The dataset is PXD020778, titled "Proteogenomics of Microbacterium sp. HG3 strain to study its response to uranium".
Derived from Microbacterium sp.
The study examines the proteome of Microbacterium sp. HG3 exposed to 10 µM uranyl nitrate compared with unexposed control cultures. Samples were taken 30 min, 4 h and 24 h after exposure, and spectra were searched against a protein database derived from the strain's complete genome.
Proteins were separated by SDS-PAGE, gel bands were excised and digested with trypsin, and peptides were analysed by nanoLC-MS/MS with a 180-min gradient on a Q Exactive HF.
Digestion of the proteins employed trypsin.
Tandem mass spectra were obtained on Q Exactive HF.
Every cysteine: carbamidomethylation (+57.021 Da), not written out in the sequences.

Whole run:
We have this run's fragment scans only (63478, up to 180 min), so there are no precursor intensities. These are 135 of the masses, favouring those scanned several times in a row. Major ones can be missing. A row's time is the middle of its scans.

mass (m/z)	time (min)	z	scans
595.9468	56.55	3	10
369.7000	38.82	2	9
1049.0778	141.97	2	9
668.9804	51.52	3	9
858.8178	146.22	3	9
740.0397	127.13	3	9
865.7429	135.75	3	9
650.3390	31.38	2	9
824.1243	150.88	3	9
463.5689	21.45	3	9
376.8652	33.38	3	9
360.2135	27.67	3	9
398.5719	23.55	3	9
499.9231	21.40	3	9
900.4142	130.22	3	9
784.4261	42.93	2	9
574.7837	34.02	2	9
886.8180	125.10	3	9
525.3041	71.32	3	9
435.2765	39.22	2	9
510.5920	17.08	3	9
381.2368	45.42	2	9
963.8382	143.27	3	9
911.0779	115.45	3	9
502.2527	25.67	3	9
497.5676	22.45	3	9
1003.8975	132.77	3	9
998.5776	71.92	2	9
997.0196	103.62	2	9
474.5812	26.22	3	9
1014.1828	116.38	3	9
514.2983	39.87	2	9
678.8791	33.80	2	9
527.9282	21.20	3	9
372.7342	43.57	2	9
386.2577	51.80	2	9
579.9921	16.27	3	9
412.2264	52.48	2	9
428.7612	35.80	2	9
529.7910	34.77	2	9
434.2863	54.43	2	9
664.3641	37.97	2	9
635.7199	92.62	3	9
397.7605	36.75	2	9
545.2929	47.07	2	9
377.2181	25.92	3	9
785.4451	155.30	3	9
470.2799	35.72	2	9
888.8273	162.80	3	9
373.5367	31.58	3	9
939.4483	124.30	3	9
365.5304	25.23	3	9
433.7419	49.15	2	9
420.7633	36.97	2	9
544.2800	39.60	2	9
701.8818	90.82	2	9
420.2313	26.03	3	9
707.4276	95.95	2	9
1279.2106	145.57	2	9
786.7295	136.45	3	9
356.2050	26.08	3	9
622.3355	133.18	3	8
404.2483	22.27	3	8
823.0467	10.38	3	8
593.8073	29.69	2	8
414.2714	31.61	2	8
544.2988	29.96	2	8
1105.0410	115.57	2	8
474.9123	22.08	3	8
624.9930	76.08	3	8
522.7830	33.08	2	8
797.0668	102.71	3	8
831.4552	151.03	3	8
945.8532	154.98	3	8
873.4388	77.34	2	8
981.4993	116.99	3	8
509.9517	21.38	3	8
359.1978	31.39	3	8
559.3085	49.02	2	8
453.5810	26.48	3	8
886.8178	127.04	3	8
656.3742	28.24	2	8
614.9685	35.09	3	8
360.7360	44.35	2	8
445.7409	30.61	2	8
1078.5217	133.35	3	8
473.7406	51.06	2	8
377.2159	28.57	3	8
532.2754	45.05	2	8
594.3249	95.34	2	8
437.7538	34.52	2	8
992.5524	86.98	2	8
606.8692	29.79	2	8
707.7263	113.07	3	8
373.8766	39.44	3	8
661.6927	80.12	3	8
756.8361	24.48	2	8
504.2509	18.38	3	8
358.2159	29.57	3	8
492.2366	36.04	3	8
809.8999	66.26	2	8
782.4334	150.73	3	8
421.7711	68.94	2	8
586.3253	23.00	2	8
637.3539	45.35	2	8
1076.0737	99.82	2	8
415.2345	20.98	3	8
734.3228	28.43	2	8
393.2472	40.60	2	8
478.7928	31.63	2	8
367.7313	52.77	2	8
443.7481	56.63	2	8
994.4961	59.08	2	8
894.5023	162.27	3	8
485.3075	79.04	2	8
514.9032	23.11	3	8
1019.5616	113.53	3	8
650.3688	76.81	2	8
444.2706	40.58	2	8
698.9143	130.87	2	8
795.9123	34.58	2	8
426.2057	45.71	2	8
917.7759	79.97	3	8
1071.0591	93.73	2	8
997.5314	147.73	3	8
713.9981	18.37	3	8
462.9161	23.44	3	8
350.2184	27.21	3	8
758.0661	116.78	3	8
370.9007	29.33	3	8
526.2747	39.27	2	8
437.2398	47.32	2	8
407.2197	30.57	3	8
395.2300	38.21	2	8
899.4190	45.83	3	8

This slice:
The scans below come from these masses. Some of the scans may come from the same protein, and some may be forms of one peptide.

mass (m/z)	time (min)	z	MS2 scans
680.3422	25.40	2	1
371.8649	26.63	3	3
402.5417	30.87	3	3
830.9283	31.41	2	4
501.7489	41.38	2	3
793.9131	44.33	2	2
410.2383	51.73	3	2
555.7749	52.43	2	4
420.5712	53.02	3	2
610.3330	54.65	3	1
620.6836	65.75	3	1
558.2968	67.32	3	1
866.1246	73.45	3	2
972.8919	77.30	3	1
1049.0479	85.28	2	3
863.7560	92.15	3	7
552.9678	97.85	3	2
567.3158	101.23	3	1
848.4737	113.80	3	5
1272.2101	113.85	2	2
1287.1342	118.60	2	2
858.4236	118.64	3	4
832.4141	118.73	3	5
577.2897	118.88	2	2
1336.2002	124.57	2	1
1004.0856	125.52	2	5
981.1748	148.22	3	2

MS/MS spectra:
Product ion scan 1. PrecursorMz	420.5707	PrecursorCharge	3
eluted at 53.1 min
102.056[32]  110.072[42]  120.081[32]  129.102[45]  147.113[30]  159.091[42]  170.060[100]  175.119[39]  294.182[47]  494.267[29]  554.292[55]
Putative peptide: KAGPEAVLAEFK - strong, 90%
Interpreted peaks: 102.056 -> E immonium, 120.081 -> b(3)-H2O^2, 129.102 -> y(1)-H2O, 147.113 -> y(1), 294.182 -> y(2), 494.267 -> y(4), 554.292 -> b(6)

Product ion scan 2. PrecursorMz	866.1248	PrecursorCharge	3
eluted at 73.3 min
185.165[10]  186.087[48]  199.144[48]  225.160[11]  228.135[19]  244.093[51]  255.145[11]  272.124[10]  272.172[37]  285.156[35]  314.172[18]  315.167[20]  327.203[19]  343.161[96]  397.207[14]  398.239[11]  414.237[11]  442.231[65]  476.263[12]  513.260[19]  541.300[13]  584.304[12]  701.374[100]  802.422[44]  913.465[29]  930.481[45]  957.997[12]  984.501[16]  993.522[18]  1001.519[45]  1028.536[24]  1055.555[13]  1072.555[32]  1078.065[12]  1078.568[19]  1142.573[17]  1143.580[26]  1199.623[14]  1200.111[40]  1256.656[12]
Putative peptide: VVDGAVAAAVDRSELAAAQTPQGFPR - very strong, 99%
Interpreted peaks: 186.087 -> internal QG, 199.144 -> b(2), 228.135 -> internal GAV, 244.093 -> internal DGA, 255.145 -> y(2)-NH3, 272.124 -> internal VDG, 272.172 -> y(2), 314.172 -> b(3), 327.203 -> internal LAAA, 343.161 -> internal VDGA, 414.237 -> a(5), 442.231 -> b(5), 476.263 -> y(4), 541.300 -> b(6), 701.374 -> y(6), 802.422 -> y(7), 930.481 -> y(8), 984.501 -> y(9)-NH3, 1001.519 -> y(9), 1028.536 -> y(20)^2, 1072.555 -> y(10), 1078.065 -> y(21)^2, 1078.568 -> y(21)^2 13C, 1199.623 -> y(24)^2

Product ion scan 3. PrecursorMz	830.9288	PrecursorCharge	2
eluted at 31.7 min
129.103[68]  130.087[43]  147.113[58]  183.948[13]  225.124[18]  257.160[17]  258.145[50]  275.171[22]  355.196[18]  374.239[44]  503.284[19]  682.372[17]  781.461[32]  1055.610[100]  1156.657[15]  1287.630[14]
Putative peptide: ELDM[Oxidation]TPEKVVEVQK - strong, 90%
From: RNA polymerase sigma factor (NMQ05_08380, A0ACD4BAZ8, Microbacterium maritypicum)
Interpreted peaks: 129.103 -> y(1)-H2O, 130.087 -> y(1)-NH3, 147.113 -> y(1), 225.124 -> b(2)-H2O, 257.160 -> y(2)-H2O, 258.145 -> y(2)-NH3, 275.171 -> y(2), 355.196 -> internal PEK, 374.239 -> y(3), 503.284 -> y(4), 682.372 -> internal PEKVVE, 1055.610 -> y(9), 1156.657 -> y(10)

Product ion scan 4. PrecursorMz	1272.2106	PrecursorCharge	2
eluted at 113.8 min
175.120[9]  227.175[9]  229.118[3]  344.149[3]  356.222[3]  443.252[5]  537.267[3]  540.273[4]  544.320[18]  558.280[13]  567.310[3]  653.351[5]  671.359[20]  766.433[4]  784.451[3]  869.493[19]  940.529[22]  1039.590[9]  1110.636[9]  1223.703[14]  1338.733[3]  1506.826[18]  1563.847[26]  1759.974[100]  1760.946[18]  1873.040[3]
Putative peptide: LLTDVELPVGPADLAVAPIDAQAVR - very strong, 99%
From: DNA polymerase I (polA, A0A4Y4B5C0, Microbacterium maritypicum)
Interpreted peaks: 175.120 -> y(1), 227.175 -> b(2), 229.118 -> internal VE, 443.252 -> b(4), 537.267 -> internal PVGPAD, 544.320 -> y(5), 567.310 -> internal PADLAV, 653.351 -> b(6)-H2O, 671.359 -> b(6), 766.433 -> b(7)-H2O, 784.451 -> b(7), 869.493 -> y(8), 940.529 -> y(9), 1039.590 -> y(10), 1110.636 -> y(11), 1223.703 -> y(12), 1338.733 -> y(13), 1506.826 -> y(15), 1563.847 -> y(16), 1759.974 -> y(18), 1873.040 -> y(19)

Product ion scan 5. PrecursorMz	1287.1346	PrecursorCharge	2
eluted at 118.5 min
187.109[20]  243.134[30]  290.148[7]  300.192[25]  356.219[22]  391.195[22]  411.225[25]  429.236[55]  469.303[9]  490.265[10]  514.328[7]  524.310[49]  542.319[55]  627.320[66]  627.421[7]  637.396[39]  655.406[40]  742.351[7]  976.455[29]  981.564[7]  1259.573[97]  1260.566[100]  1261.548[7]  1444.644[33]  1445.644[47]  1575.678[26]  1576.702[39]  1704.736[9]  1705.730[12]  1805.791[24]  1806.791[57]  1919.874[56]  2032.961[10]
Putative peptide: SVIELILTEMGQPADAYDHVTDR - very strong, 99%
Interpreted peaks: 187.109 -> b(2), 243.134 -> internal IE, 290.148 -> y(2), 300.192 -> b(3), 356.219 -> internal IEL, 391.195 -> y(3), 411.225 -> b(4)-H2O, 429.236 -> b(4), 469.303 -> internal IELI, 490.265 -> y(4), 514.328 -> a(5), 524.310 -> b(5)-H2O, 542.319 -> b(5), 627.320 -> y(5), 637.396 -> b(6)-H2O, 655.406 -> b(6), 742.351 -> y(6), 976.455 -> y(8), 1259.573 -> y(11), 1260.566 -> y(11) 13C, 1444.644 -> y(13), 1445.644 -> y(13) 13C, 1575.678 -> y(14), 1704.736 -> y(15), 1705.730 -> y(15) 13C, 1805.791 -> y(16)

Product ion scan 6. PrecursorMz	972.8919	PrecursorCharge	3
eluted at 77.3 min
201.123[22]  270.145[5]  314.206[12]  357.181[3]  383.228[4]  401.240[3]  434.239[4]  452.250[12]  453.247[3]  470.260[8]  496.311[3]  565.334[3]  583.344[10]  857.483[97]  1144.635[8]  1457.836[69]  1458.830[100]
Putative peptide: TLVSSM[Oxidation]IIDRVAASLGRQLLEVPVGFK at M+1 - very weak, 35%
Interpreted peaks: 314.206 -> b(3), 383.228 -> b(4)-H2O, 401.240 -> b(4), 470.260 -> b(5)-H2O, 565.334 -> y(10)^2

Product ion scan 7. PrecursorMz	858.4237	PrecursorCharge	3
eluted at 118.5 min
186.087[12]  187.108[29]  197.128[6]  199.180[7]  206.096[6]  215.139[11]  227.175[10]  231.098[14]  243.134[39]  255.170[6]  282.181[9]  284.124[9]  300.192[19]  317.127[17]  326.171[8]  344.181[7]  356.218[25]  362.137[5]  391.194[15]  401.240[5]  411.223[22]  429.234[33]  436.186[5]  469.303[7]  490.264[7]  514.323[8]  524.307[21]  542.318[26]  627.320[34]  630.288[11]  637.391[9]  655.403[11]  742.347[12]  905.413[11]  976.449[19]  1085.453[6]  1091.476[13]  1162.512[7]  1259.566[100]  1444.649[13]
The same neutral mass as scan 5, in a different charge state and at about the same time. Shared peaks include that scan's b(6), y(3), y(4), y(5), y(6), y(8), y(11) and y(13).
Putative peptide: SVIELILTEMGQPADAYDHVTDR - very strong, 99%
Interpreted peaks: 186.087 -> internal GQ, 187.108 -> b(2), 197.128 -> internal LT-H2O, 199.180 -> internal LI-CO, 215.139 -> internal LT, 227.175 -> internal LI, 231.098 -> internal TE, 243.134 -> internal IE, 282.181 -> b(3)-H2O, 284.124 -> internal PAD, 300.192 -> b(3), 317.127 -> internal MGQ, 326.171 -> internal LTE-H2O, 344.181 -> internal LTE, 356.218 -> internal IEL, 362.137 -> internal TEM, 391.194 -> y(3), 401.240 -> a(4), 411.223 -> b(4)-H2O, 429.234 -> b(4), 469.303 -> internal IELI, 490.264 -> y(4), 514.323 -> a(5), 524.307 -> b(5)-H2O, 542.318 -> b(5), 627.320 -> y(5), 630.288 -> y(11)^2, 637.391 -> b(6)-H2O, 655.403 -> b(6), 742.347 -> y(6), 905.413 -> y(7), 976.449 -> y(8), 1091.476 -> y(9), 1162.512 -> y(10), 1259.566 -> y(11), 1444.649 -> y(13)

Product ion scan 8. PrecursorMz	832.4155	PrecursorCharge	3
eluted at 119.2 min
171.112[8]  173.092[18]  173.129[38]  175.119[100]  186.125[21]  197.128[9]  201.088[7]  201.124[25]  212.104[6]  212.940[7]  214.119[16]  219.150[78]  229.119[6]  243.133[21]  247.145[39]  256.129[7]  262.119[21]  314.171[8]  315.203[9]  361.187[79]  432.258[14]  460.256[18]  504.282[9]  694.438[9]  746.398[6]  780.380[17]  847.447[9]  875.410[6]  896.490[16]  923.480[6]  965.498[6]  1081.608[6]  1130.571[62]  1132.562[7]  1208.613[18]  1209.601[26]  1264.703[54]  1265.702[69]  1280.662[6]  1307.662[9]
Putative peptide: no reliable match

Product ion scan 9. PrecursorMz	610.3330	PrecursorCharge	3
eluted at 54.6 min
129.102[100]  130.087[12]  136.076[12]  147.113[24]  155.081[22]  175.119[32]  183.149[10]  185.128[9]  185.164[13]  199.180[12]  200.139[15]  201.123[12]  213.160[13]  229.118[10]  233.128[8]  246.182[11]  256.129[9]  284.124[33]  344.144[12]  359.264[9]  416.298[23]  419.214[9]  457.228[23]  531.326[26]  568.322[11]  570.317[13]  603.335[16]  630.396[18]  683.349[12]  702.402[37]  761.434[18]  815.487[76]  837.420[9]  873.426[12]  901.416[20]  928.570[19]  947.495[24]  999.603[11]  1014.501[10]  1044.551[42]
Putative peptide: RKPADDM[Oxidation]AIIVEDLVK - very strong, 99%
From: Cold shock domain-containing protein (NMQ05_13510, A0ACD4B3U5, Microbacterium maritypicum)
Interpreted peaks: 129.102 -> y(1)-H2O, 130.087 -> y(1)-NH3, 147.113 -> y(1), 246.182 -> y(2), 284.124 -> internal PAD, 344.144 -> internal VED, 359.264 -> y(3), 457.228 -> internal IVED, 568.322 -> b(5), 603.335 -> y(5), 683.349 -> b(6), 702.402 -> y(6), 815.487 -> y(7), 837.420 -> b(8)-CH4SO, 873.426 -> a(8), 901.416 -> b(8), 928.570 -> y(8), 999.603 -> y(9), 1014.501 -> b(9)

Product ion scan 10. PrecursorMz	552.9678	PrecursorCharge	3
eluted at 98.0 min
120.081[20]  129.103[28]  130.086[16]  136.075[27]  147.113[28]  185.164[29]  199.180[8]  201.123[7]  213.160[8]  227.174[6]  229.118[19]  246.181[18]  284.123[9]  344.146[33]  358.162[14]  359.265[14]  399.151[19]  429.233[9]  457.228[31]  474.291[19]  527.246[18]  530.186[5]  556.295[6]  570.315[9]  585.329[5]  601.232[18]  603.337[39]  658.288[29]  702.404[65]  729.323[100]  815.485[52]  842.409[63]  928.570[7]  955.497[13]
Compared with scan 9, this peptide measures about 172.10 Da lighter. Recurring here: that scan's y(1), y(2), y(3), y(5), y(6), y(7) and y(8). Shifted by that mass: scan 9's b(8) to 729.323 (b(7) here), b(9) to 842.409 (b(8) here).
Putative peptide: KPADDMAIIVEDLVK - very strong, 99%
From: Cold shock domain-containing protein (NMQ05_13510, A0ACD4B3U5, Microbacterium maritypicum)
Interpreted peaks: 129.103 -> y(1)-H2O, 130.086 -> y(1)-NH3, 147.113 -> y(1), 185.164 -> internal IV-CO, 199.180 -> internal II-CO, 201.123 -> internal VE-CO, 213.160 -> internal IV, 227.174 -> internal II, 229.118 -> internal VE, 246.181 -> y(2), 284.123 -> internal PAD, 344.146 -> internal VED, 358.162 -> internal EDL, 359.265 -> y(3), 399.151 -> internal PADD, 457.228 -> internal IVED, 474.291 -> y(4), 527.246 -> b(5), 585.329 -> y(5)-H2O, 601.232 -> internal PADDMA, 603.337 -> y(5), 658.288 -> b(6), 702.404 -> y(6), 729.323 -> b(7), 815.485 -> y(7), 842.409 -> b(8), 928.570 -> y(8), 955.497 -> b(9)

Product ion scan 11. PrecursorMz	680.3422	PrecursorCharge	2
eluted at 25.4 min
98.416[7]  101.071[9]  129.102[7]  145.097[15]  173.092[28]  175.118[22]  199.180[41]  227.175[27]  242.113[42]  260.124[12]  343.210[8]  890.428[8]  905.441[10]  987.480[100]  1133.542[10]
Putative peptide: TASIPTTETDAPR - very strong, 99%
From: MFS transporter (F6W70_07275, A0AAD3ZZX3, Microbacterium maritypicum)
Interpreted peaks: 145.097 -> a(2), 173.092 -> b(2), 175.118 -> y(1), 242.113 -> b(3)-H2O, 260.124 -> b(3), 343.210 -> y(3), 890.428 -> y(8), 987.480 -> y(9)

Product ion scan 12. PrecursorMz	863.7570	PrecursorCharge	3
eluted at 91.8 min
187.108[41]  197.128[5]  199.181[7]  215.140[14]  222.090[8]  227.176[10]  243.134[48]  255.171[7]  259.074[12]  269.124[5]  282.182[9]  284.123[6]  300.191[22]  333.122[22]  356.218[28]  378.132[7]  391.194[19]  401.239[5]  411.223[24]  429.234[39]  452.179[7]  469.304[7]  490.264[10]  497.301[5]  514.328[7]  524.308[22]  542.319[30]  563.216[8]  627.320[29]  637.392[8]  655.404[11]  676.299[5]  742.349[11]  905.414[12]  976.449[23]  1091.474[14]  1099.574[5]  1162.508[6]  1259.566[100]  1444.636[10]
Relative to scan 5, the neutral mass is about 15.99 Da heavier. The peaks in common include that scan's b(6), y(3), y(4), y(5), y(6), y(8), y(11) and y(13).
Putative peptide: SVIELILTEM[Oxidation]GQPADAYDHVTDR - very strong, 99%
Interpreted peaks: 187.108 -> b(2), 197.128 -> internal LT-H2O, 199.181 -> internal LI-CO, 215.140 -> internal LT, 227.176 -> internal LI, 243.134 -> internal IE, 282.182 -> b(3)-H2O, 284.123 -> internal PAD, 300.191 -> b(3), 333.122 -> internal M[Oxidation]GQ, 356.218 -> internal IEL, 378.132 -> internal TEM[Oxidation], 391.194 -> y(3), 401.239 -> a(4), 411.223 -> b(4)-H2O, 429.234 -> b(4), 469.304 -> internal IELI, 490.264 -> y(4), 524.308 -> b(5)-H2O, 542.319 -> b(5), 627.320 -> y(5), 637.392 -> b(6)-H2O, 655.404 -> b(6), 742.349 -> y(6), 905.414 -> y(7), 976.449 -> y(8), 1091.474 -> y(9), 1162.508 -> y(10), 1259.566 -> y(11), 1444.636 -> y(13)

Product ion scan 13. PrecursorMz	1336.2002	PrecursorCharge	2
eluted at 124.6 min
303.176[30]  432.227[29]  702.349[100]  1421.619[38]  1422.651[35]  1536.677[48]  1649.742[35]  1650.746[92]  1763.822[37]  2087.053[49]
Putative peptide: ALLTDAPILLLDESTSSLDGVNEQR at M+1 - weak, 50% / ALLTDAPILLLDESTSSLDGVN[Deamidated]EQR - very weak, 5%
The 1 Da shift has two readings: isotope or deamidation.
From: ABC transporter ATP-binding protein (PWF71_11695, A0AAJ5V975, Microbacterium maritypicum), if the peptide is right
Interpreted peaks under the best match: 303.176 -> y(2), 432.227 -> y(3), 702.349 -> y(6), 1421.619 -> y(13), 1536.677 -> y(14), 1649.742 -> y(15), 1650.746 -> y(15) 13C

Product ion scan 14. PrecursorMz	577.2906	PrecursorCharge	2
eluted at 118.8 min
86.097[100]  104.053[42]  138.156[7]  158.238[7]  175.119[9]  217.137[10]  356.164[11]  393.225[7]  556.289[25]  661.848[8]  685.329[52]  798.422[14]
Putative peptide: [Gln->pyro-Glu]-QLMIEYFAR - very strong, 99%
From: DNA polymerase I (polA, A0A4Y4B5C0, Microbacterium maritypicum)
Interpreted peaks: 86.097 -> L/I immonium, 104.053 -> M immonium, 175.119 -> y(1), 356.164 -> b(3), 393.225 -> y(3), 556.289 -> y(4), 685.329 -> y(5), 798.422 -> y(6)

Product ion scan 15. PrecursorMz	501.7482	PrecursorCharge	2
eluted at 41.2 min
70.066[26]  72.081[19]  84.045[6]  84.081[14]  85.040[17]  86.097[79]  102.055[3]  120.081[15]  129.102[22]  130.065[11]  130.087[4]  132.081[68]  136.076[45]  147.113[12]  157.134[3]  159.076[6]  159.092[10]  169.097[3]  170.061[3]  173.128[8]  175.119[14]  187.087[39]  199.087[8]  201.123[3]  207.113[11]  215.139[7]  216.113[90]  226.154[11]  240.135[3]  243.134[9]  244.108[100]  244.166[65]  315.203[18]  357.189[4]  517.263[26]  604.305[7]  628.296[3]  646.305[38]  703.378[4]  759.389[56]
Putative peptide: GWIESDAPK - weak, 50% / GWLESDAPK - weak, 50%
These differ only by I and L, which have the same mass.
From: a variant or close relative of DNA polymerase I (polA, A0A4Y4B5C0, Microbacterium maritypicum)
Interpreted peaks under the best match: 70.066 -> P immonium, 84.045 -> E-H2O immonium, 84.081 -> K-NH3 immonium, 86.097 -> L/I immonium, 102.055 -> E immonium, 129.102 -> y(1)-H2O, 130.087 -> y(1)-NH3, 147.113 -> y(1), 159.092 -> W immonium, 169.097 -> internal AP, 215.139 -> internal IE-CO, 216.113 -> a(2), 226.154 -> y(2)-H2O, 243.134 -> internal IE, 244.108 -> b(2), 244.166 -> y(2), 315.203 -> y(3), 357.189 -> b(3), 517.263 -> y(5), 628.296 -> y(6)-H2O, 646.305 -> y(6), 759.389 -> y(7)

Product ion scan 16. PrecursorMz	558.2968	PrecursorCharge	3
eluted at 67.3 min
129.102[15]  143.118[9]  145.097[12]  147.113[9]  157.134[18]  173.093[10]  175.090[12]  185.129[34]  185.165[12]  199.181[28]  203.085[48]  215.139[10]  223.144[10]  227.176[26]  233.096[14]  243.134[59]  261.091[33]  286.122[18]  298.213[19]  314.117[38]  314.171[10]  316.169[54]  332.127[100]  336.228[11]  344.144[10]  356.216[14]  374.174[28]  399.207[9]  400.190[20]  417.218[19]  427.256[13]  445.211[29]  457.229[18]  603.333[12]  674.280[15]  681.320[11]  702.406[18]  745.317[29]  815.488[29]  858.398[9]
Compared with scan 10, this peptide measures about 15.99 Da heavier. The peaks in common include that scan's y(1), y(5), y(6) and y(7). Shifted by that mass: that scan's b(6) to 674.280, b(7) to 745.317, b(8) to 858.398.
Putative peptide: KPADDM[Oxidation]AIIVEDLVK - strong, 90%
From: Cold shock domain-containing protein (NMQ05_13510, A0ACD4B3U5, Microbacterium maritypicum)
Interpreted peaks: 129.102 -> y(1)-H2O, 147.113 -> y(1), 603.333 -> y(5), 674.280 -> b(6), 681.320 -> b(7)-CH4SO, 702.406 -> y(6), 745.317 -> b(7), 815.488 -> y(7), 858.398 -> b(8)

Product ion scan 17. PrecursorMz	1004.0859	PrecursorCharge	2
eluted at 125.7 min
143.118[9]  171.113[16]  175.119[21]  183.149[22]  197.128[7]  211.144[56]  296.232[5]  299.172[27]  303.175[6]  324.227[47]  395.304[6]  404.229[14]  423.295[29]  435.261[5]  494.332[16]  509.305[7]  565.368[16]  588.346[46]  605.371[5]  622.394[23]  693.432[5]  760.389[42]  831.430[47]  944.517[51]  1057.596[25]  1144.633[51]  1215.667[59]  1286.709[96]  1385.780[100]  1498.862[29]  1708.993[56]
Putative peptide: VAQPLIVAASLIAGDALTQR - very strong, 99%
Interpreted peaks: 143.118 -> a(2), 171.113 -> b(2), 175.119 -> y(1), 183.149 -> internal PL-CO, 211.144 -> internal PL, 299.172 -> b(3), 303.175 -> y(2), 324.227 -> internal PLI, 404.229 -> y(3), 423.295 -> internal PLIV, 494.332 -> internal PLIVA, 509.305 -> b(5), 565.368 -> internal PLIVAA, 588.346 -> y(5), 605.371 -> b(6)-NH3, 622.394 -> b(6), 760.389 -> y(7), 831.430 -> y(8), 944.517 -> y(9), 1057.596 -> y(10), 1144.633 -> y(11), 1215.667 -> y(12), 1286.709 -> y(13), 1385.780 -> y(14), 1498.862 -> y(15), 1708.993 -> y(17)

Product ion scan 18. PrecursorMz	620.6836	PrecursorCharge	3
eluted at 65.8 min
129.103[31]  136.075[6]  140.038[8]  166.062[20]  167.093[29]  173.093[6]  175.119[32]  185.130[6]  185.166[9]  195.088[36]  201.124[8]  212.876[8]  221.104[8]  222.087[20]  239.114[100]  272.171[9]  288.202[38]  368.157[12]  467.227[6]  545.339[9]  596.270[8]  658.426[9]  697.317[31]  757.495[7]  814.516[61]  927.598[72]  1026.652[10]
Putative peptide: THESLEHVLGVIKELR - very strong, 99%
Interpreted peaks: 175.119 -> y(1), 201.124 -> internal SL, 221.104 -> b(2)-H2O, 239.114 -> b(2), 288.202 -> y(2), 368.157 -> b(3), 467.227 -> b(8)^2, 545.339 -> y(4), 658.426 -> y(5), 697.317 -> b(6), 757.495 -> y(6), 814.516 -> y(7), 927.598 -> y(8)

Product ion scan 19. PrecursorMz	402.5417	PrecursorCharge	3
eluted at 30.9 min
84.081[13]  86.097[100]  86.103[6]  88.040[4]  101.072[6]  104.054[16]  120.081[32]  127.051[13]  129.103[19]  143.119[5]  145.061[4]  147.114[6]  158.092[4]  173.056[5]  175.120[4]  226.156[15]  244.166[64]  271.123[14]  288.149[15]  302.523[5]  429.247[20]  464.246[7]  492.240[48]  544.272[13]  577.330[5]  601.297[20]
Putative peptide: MRFGLGDGQPK - very strong, 99%
From: RNA polymerase sigma factor (NMQ05_08380, A0ACD4BAZ8, Microbacterium maritypicum)
Interpreted peaks: 84.081 -> K-NH3 immonium, 86.097 -> L/I immonium, 88.040 -> D immonium, 101.072 -> Q immonium, 104.054 -> M immonium, 120.081 -> F immonium, 129.103 -> y(1)-H2O, 145.061 -> internal GD-CO, 147.114 -> y(1), 173.056 -> internal GD, 226.156 -> y(2)-H2O, 244.166 -> y(2), 271.123 -> b(2)-NH3, 288.149 -> b(2), 429.247 -> y(4), 464.246 -> a(4), 492.240 -> b(4), 544.272 -> y(5), 601.297 -> y(6)

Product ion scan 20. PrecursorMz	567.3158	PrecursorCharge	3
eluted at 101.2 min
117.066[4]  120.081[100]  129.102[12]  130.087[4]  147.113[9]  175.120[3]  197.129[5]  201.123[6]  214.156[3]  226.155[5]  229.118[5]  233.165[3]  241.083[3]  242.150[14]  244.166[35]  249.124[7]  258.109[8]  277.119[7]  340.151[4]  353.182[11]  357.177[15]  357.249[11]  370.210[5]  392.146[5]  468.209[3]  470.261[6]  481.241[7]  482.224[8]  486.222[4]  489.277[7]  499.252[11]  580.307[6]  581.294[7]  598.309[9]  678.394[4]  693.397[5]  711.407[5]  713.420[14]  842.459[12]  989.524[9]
Putative peptide: QLQEVLFEDLQLPK - very strong, 99%
From: DNA polymerase I (polA, A0A4Y4B5C0, Microbacterium maritypicum)
Interpreted peaks: 120.081 -> F immonium, 129.102 -> y(1)-H2O, 130.087 -> y(1)-NH3, 147.113 -> y(1), 201.123 -> internal EV-CO, 214.156 -> a(2), 226.155 -> y(2)-H2O, 229.118 -> internal EV, 242.150 -> b(2), 244.166 -> y(2), 249.124 -> internal FE-CO, 258.109 -> internal QE, 277.119 -> internal FE, 353.182 -> b(3)-NH3, 357.177 -> internal QEV, 357.249 -> y(3), 370.210 -> b(3), 392.146 -> internal FED, 470.261 -> internal LQEV, 481.241 -> b(4)-H2O, 482.224 -> b(4)-NH3, 486.222 -> internal EDLQ, 499.252 -> b(4), 580.307 -> b(5)-H2O, 581.294 -> b(5)-NH3, 693.397 -> b(6)-H2O, 711.407 -> b(6), 713.420 -> y(6), 842.459 -> y(7), 989.524 -> y(8)

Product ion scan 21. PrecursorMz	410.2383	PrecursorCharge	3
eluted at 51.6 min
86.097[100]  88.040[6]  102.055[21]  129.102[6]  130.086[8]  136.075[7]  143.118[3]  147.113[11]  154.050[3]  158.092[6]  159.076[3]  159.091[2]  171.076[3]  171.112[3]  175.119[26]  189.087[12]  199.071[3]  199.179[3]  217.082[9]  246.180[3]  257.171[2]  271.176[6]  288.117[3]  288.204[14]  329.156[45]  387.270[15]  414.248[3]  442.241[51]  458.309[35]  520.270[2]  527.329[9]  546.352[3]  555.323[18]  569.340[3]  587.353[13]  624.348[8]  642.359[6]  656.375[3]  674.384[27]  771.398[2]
Putative peptide: RGDLLSEAVLR - very strong, 99%
Interpreted peaks: 86.097 -> L/I immonium, 88.040 -> D immonium, 102.055 -> E immonium, 143.118 -> internal AV-CO, 158.092 -> y(1)-NH3, 171.112 -> internal AV, 175.119 -> y(1), 189.087 -> internal SE-CO, 199.071 -> internal SE-H2O, 217.082 -> internal SE, 271.176 -> y(2)-NH3, 288.117 -> internal SEA, 288.204 -> y(2), 329.156 -> b(3), 387.270 -> y(3), 414.248 -> a(4), 442.241 -> b(4), 458.309 -> y(4), 527.329 -> a(5), 555.323 -> b(5), 569.340 -> y(5)-H2O, 587.353 -> y(5), 624.348 -> b(6)-H2O, 642.359 -> b(6), 656.375 -> y(6)-H2O, 674.384 -> y(6), 771.398 -> b(7)

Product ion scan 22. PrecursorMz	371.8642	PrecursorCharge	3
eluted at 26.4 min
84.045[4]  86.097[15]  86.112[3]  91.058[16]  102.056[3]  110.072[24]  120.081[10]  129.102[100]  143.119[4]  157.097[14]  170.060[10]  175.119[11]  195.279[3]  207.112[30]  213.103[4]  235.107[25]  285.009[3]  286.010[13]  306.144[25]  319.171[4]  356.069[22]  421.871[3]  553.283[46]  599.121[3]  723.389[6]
Putative peptide: GVSFAVPHGSR - very strong, 99%
From: ABC transporter ATP-binding protein (PWF71_11695, A0AAJ5V975, Microbacterium maritypicum)
Interpreted peaks: 110.072 -> H immonium, 120.081 -> F immonium, 129.102 -> a(2), 157.097 -> b(2), 175.119 -> y(1), 207.112 -> internal SF-CO, 235.107 -> internal SF, 306.144 -> internal SFA, 319.171 -> y(3), 553.283 -> y(5), 723.389 -> y(7)

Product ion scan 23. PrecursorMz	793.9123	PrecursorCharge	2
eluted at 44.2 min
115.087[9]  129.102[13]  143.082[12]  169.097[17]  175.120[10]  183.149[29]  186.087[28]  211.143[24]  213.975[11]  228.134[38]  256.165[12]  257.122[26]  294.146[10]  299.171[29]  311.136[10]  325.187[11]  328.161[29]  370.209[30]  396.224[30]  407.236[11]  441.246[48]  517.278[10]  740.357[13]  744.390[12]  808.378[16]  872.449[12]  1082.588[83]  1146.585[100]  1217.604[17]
Putative peptide: AALNAPIQGSAADIM[Oxidation]K - strong, 90%
From: DNA polymerase I (polA, A0A4Y4B5C0, Microbacterium maritypicum)
Interpreted peaks: 115.087 -> a(2), 129.102 -> y(1)-H2O, 143.082 -> b(2), 256.165 -> b(3), 294.146 -> y(2), 299.171 -> internal ALN, 370.209 -> b(4), 396.224 -> internal LNAP, 407.236 -> y(3), 441.246 -> b(5), 744.390 -> y(8)-CH4SO, 808.378 -> y(8), 872.449 -> y(9)-CH4SO, 1082.588 -> y(11)-CH4SO, 1146.585 -> y(11), 1217.604 -> y(12)

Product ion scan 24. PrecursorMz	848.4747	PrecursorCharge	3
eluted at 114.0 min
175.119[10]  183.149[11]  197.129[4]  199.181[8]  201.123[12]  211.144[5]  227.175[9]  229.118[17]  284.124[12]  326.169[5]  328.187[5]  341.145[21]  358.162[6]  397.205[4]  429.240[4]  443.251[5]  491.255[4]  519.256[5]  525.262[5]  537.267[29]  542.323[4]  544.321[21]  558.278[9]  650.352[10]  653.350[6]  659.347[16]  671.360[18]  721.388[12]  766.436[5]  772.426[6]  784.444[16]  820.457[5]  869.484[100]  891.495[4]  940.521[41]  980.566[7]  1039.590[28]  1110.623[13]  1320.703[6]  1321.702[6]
The same neutral mass as scan 4, at another charge and at about the same time. Shared peaks include that scan's b(6), b(7), y(1), y(5), y(8), y(9), y(10) and y(11).
Putative peptide: LLTDVELPVGPADLAVAPIDAQAVR - very strong, 99%
From: DNA polymerase I (polA, A0A4Y4B5C0, Microbacterium maritypicum)
Interpreted peaks: 175.119 -> y(1), 183.149 -> internal LP-CO, 197.129 -> internal PV, 199.181 -> a(2), 201.123 -> internal VE-CO, 211.144 -> internal LP, 227.175 -> b(2), 229.118 -> internal VE, 284.124 -> internal PAD, 326.169 -> internal PID, 341.145 -> internal GPAD, 397.205 -> internal PADL, 443.251 -> b(4), 537.267 -> internal PVGPAD, 542.323 -> b(5), 544.321 -> y(5), 653.350 -> b(6)-H2O, 659.347 -> y(6), 671.360 -> b(6), 766.436 -> b(7)-H2O, 772.426 -> y(7), 784.444 -> b(7), 869.484 -> y(8), 940.521 -> y(9), 980.566 -> b(9), 1039.590 -> y(10), 1110.623 -> y(11), 1320.703 -> b(13), 1321.702 -> y(13)-NH3

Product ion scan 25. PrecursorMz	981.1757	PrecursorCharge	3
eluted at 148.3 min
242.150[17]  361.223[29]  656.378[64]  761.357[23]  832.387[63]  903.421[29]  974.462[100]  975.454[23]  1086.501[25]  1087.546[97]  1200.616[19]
Putative peptide: LAGFPGLPVDFEQIEQLIAAANAGDSAAR - strong, 90%
Interpreted peaks: 242.150 -> b(3), 656.378 -> b(7), 761.357 -> y(8), 832.387 -> y(9), 903.421 -> y(10), 974.462 -> y(11), 1087.546 -> y(12), 1200.616 -> y(13)

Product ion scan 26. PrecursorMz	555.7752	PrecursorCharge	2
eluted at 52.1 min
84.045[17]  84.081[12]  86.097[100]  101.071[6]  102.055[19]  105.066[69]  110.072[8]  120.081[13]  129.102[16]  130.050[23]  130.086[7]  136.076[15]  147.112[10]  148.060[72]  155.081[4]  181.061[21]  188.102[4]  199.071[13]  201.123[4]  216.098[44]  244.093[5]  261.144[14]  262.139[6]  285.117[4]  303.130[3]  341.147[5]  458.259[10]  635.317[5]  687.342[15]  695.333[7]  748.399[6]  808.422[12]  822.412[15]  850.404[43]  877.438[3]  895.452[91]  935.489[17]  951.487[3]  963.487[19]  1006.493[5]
Putative peptide: SQSLRDYLE - very strong, 99%
From: RNA polymerase sigma factor (NMQ05_08380, A0ACD4BAZ8, Microbacterium maritypicum)
Interpreted peaks: 84.045 -> E-H2O immonium, 86.097 -> L/I immonium, 101.071 -> Q immonium, 102.055 -> E immonium, 130.050 -> y(1)-H2O, 136.076 -> Y immonium, 148.060 -> y(1), 188.102 -> a(2), 199.071 -> b(2)-NH3, 201.123 -> internal SL, 216.098 -> b(2), 261.144 -> y(2), 285.117 -> b(3)-H2O, 303.130 -> b(3), 687.342 -> b(6), 695.333 -> y(5), 808.422 -> y(6), 822.412 -> a(7), 850.404 -> b(7), 877.438 -> y(7)-H2O, 895.452 -> y(7), 935.489 -> a(8), 963.487 -> b(8)

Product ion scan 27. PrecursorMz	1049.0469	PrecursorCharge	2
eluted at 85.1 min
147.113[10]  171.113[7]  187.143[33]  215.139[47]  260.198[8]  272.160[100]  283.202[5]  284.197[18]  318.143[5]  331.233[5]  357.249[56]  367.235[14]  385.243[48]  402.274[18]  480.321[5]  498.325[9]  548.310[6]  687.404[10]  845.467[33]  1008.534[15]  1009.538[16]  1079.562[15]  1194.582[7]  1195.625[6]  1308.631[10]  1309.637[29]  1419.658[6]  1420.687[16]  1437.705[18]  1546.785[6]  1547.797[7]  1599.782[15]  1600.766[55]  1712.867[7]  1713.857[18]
Putative peptide: TLGIIYQNDAYGTGLDAAIK - very strong, 99%
Interpreted peaks: 147.113 -> y(1), 171.113 -> internal LG, 187.143 -> a(2), 215.139 -> b(2), 260.198 -> y(2), 272.160 -> b(3), 284.197 -> internal LGI, 331.233 -> y(3), 357.249 -> a(4), 367.235 -> b(4)-H2O, 385.243 -> b(4), 402.274 -> y(4), 480.321 -> b(5)-H2O, 498.325 -> b(5), 687.404 -> y(7), 845.467 -> y(9), 1008.534 -> y(10), 1009.538 -> y(10) 13C, 1079.562 -> y(11), 1194.582 -> y(12), 1308.631 -> y(13), 1309.637 -> b(12), 1419.658 -> y(14)-NH3, 1599.782 -> y(15), 1712.867 -> y(16)

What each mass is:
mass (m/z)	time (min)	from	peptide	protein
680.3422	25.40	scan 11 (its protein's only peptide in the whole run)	TASIPTTETDAPR	MFS transporter (A0AAD3ZZX3) (rests on one peptide)
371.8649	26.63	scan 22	GVSFAVPHGSR	ABC transporter ATP-binding protein (A0AAJ5V975)
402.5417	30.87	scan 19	MRFGLGDGQPK	RNA polymerase sigma factor (A0ACD4BAZ8)
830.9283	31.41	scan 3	ELDM[Oxidation]TPEKVVEVQK	RNA polymerase sigma factor (A0ACD4BAZ8)
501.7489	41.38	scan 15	GWIESDAPK (I or L uncertain)	a variant or close relative of polA
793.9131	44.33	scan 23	AALNAPIQGSAADIM[Oxidation]K	polA
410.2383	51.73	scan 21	RGDLLSEAVLR	-
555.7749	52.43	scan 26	SQSLRDYLE	RNA polymerase sigma factor (A0ACD4BAZ8)
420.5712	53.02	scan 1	KAGPEAVLAEFK	-
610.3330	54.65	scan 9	RKPADDM[Oxidation]AIIVEDLVK	Cold shock domain-containing protein (A0ACD4B3U5)
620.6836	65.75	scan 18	THESLEHVLGVIKELR	-
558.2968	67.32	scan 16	KPADDM[Oxidation]AIIVEDLVK	Cold shock domain-containing protein (A0ACD4B3U5)
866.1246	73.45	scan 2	VVDGAVAAAVDRSELAAAQTPQGFPR	-
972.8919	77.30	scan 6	TLVSSM[Oxidation]IIDRVAASLGRQLLEVPVGFK at M+1 (only a guess)	-
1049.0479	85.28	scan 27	TLGIIYQNDAYGTGLDAAIK	-
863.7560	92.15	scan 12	SVIELILTEM[Oxidation]GQPADAYDHVTDR	-
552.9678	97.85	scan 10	KPADDMAIIVEDLVK	Cold shock domain-containing protein (A0ACD4B3U5)
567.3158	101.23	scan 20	QLQEVLFEDLQLPK	polA
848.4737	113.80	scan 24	LLTDVELPVGPADLAVAPIDAQAVR	polA
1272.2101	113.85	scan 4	LLTDVELPVGPADLAVAPIDAQAVR	polA
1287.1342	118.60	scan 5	SVIELILTEMGQPADAYDHVTDR	-
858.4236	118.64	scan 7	SVIELILTEMGQPADAYDHVTDR	-
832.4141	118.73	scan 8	unknown	-
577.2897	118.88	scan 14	[Gln->pyro-Glu]-QLMIEYFAR	polA
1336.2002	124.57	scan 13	ALLTDAPILLLDESTSSLDGVNEQR at M+1 (uncertain)	ABC transporter ATP-binding protein (A0AAJ5V975), if the peptide is right
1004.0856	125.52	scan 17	VAQPLIVAASLIAGDALTQR	-
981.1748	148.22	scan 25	LAGFPGLPVDFEQIEQLIAAANAGDSAAR	-

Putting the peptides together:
- Scans 3, 19 and 26: 3 peptides of RNA polymerase sigma factor (NMQ05_08380, A0ACD4BAZ8, Microbacterium maritypicum). These scans cover residues 286-299, 361-371 and 404-412 of its 412 residues.
- Scans 4, 14, 15, 20, 23 and 24: 5 peptides of DNA polymerase I (polA, A0A4Y4B5C0, Microbacterium maritypicum) or of its close relatives.
- Scans 9, 10 and 16: 2 peptides of Cold shock domain-containing protein (NMQ05_13510, A0ACD4B3U5, Microbacterium maritypicum). These scans cover residues 75-90 of its 126 residues.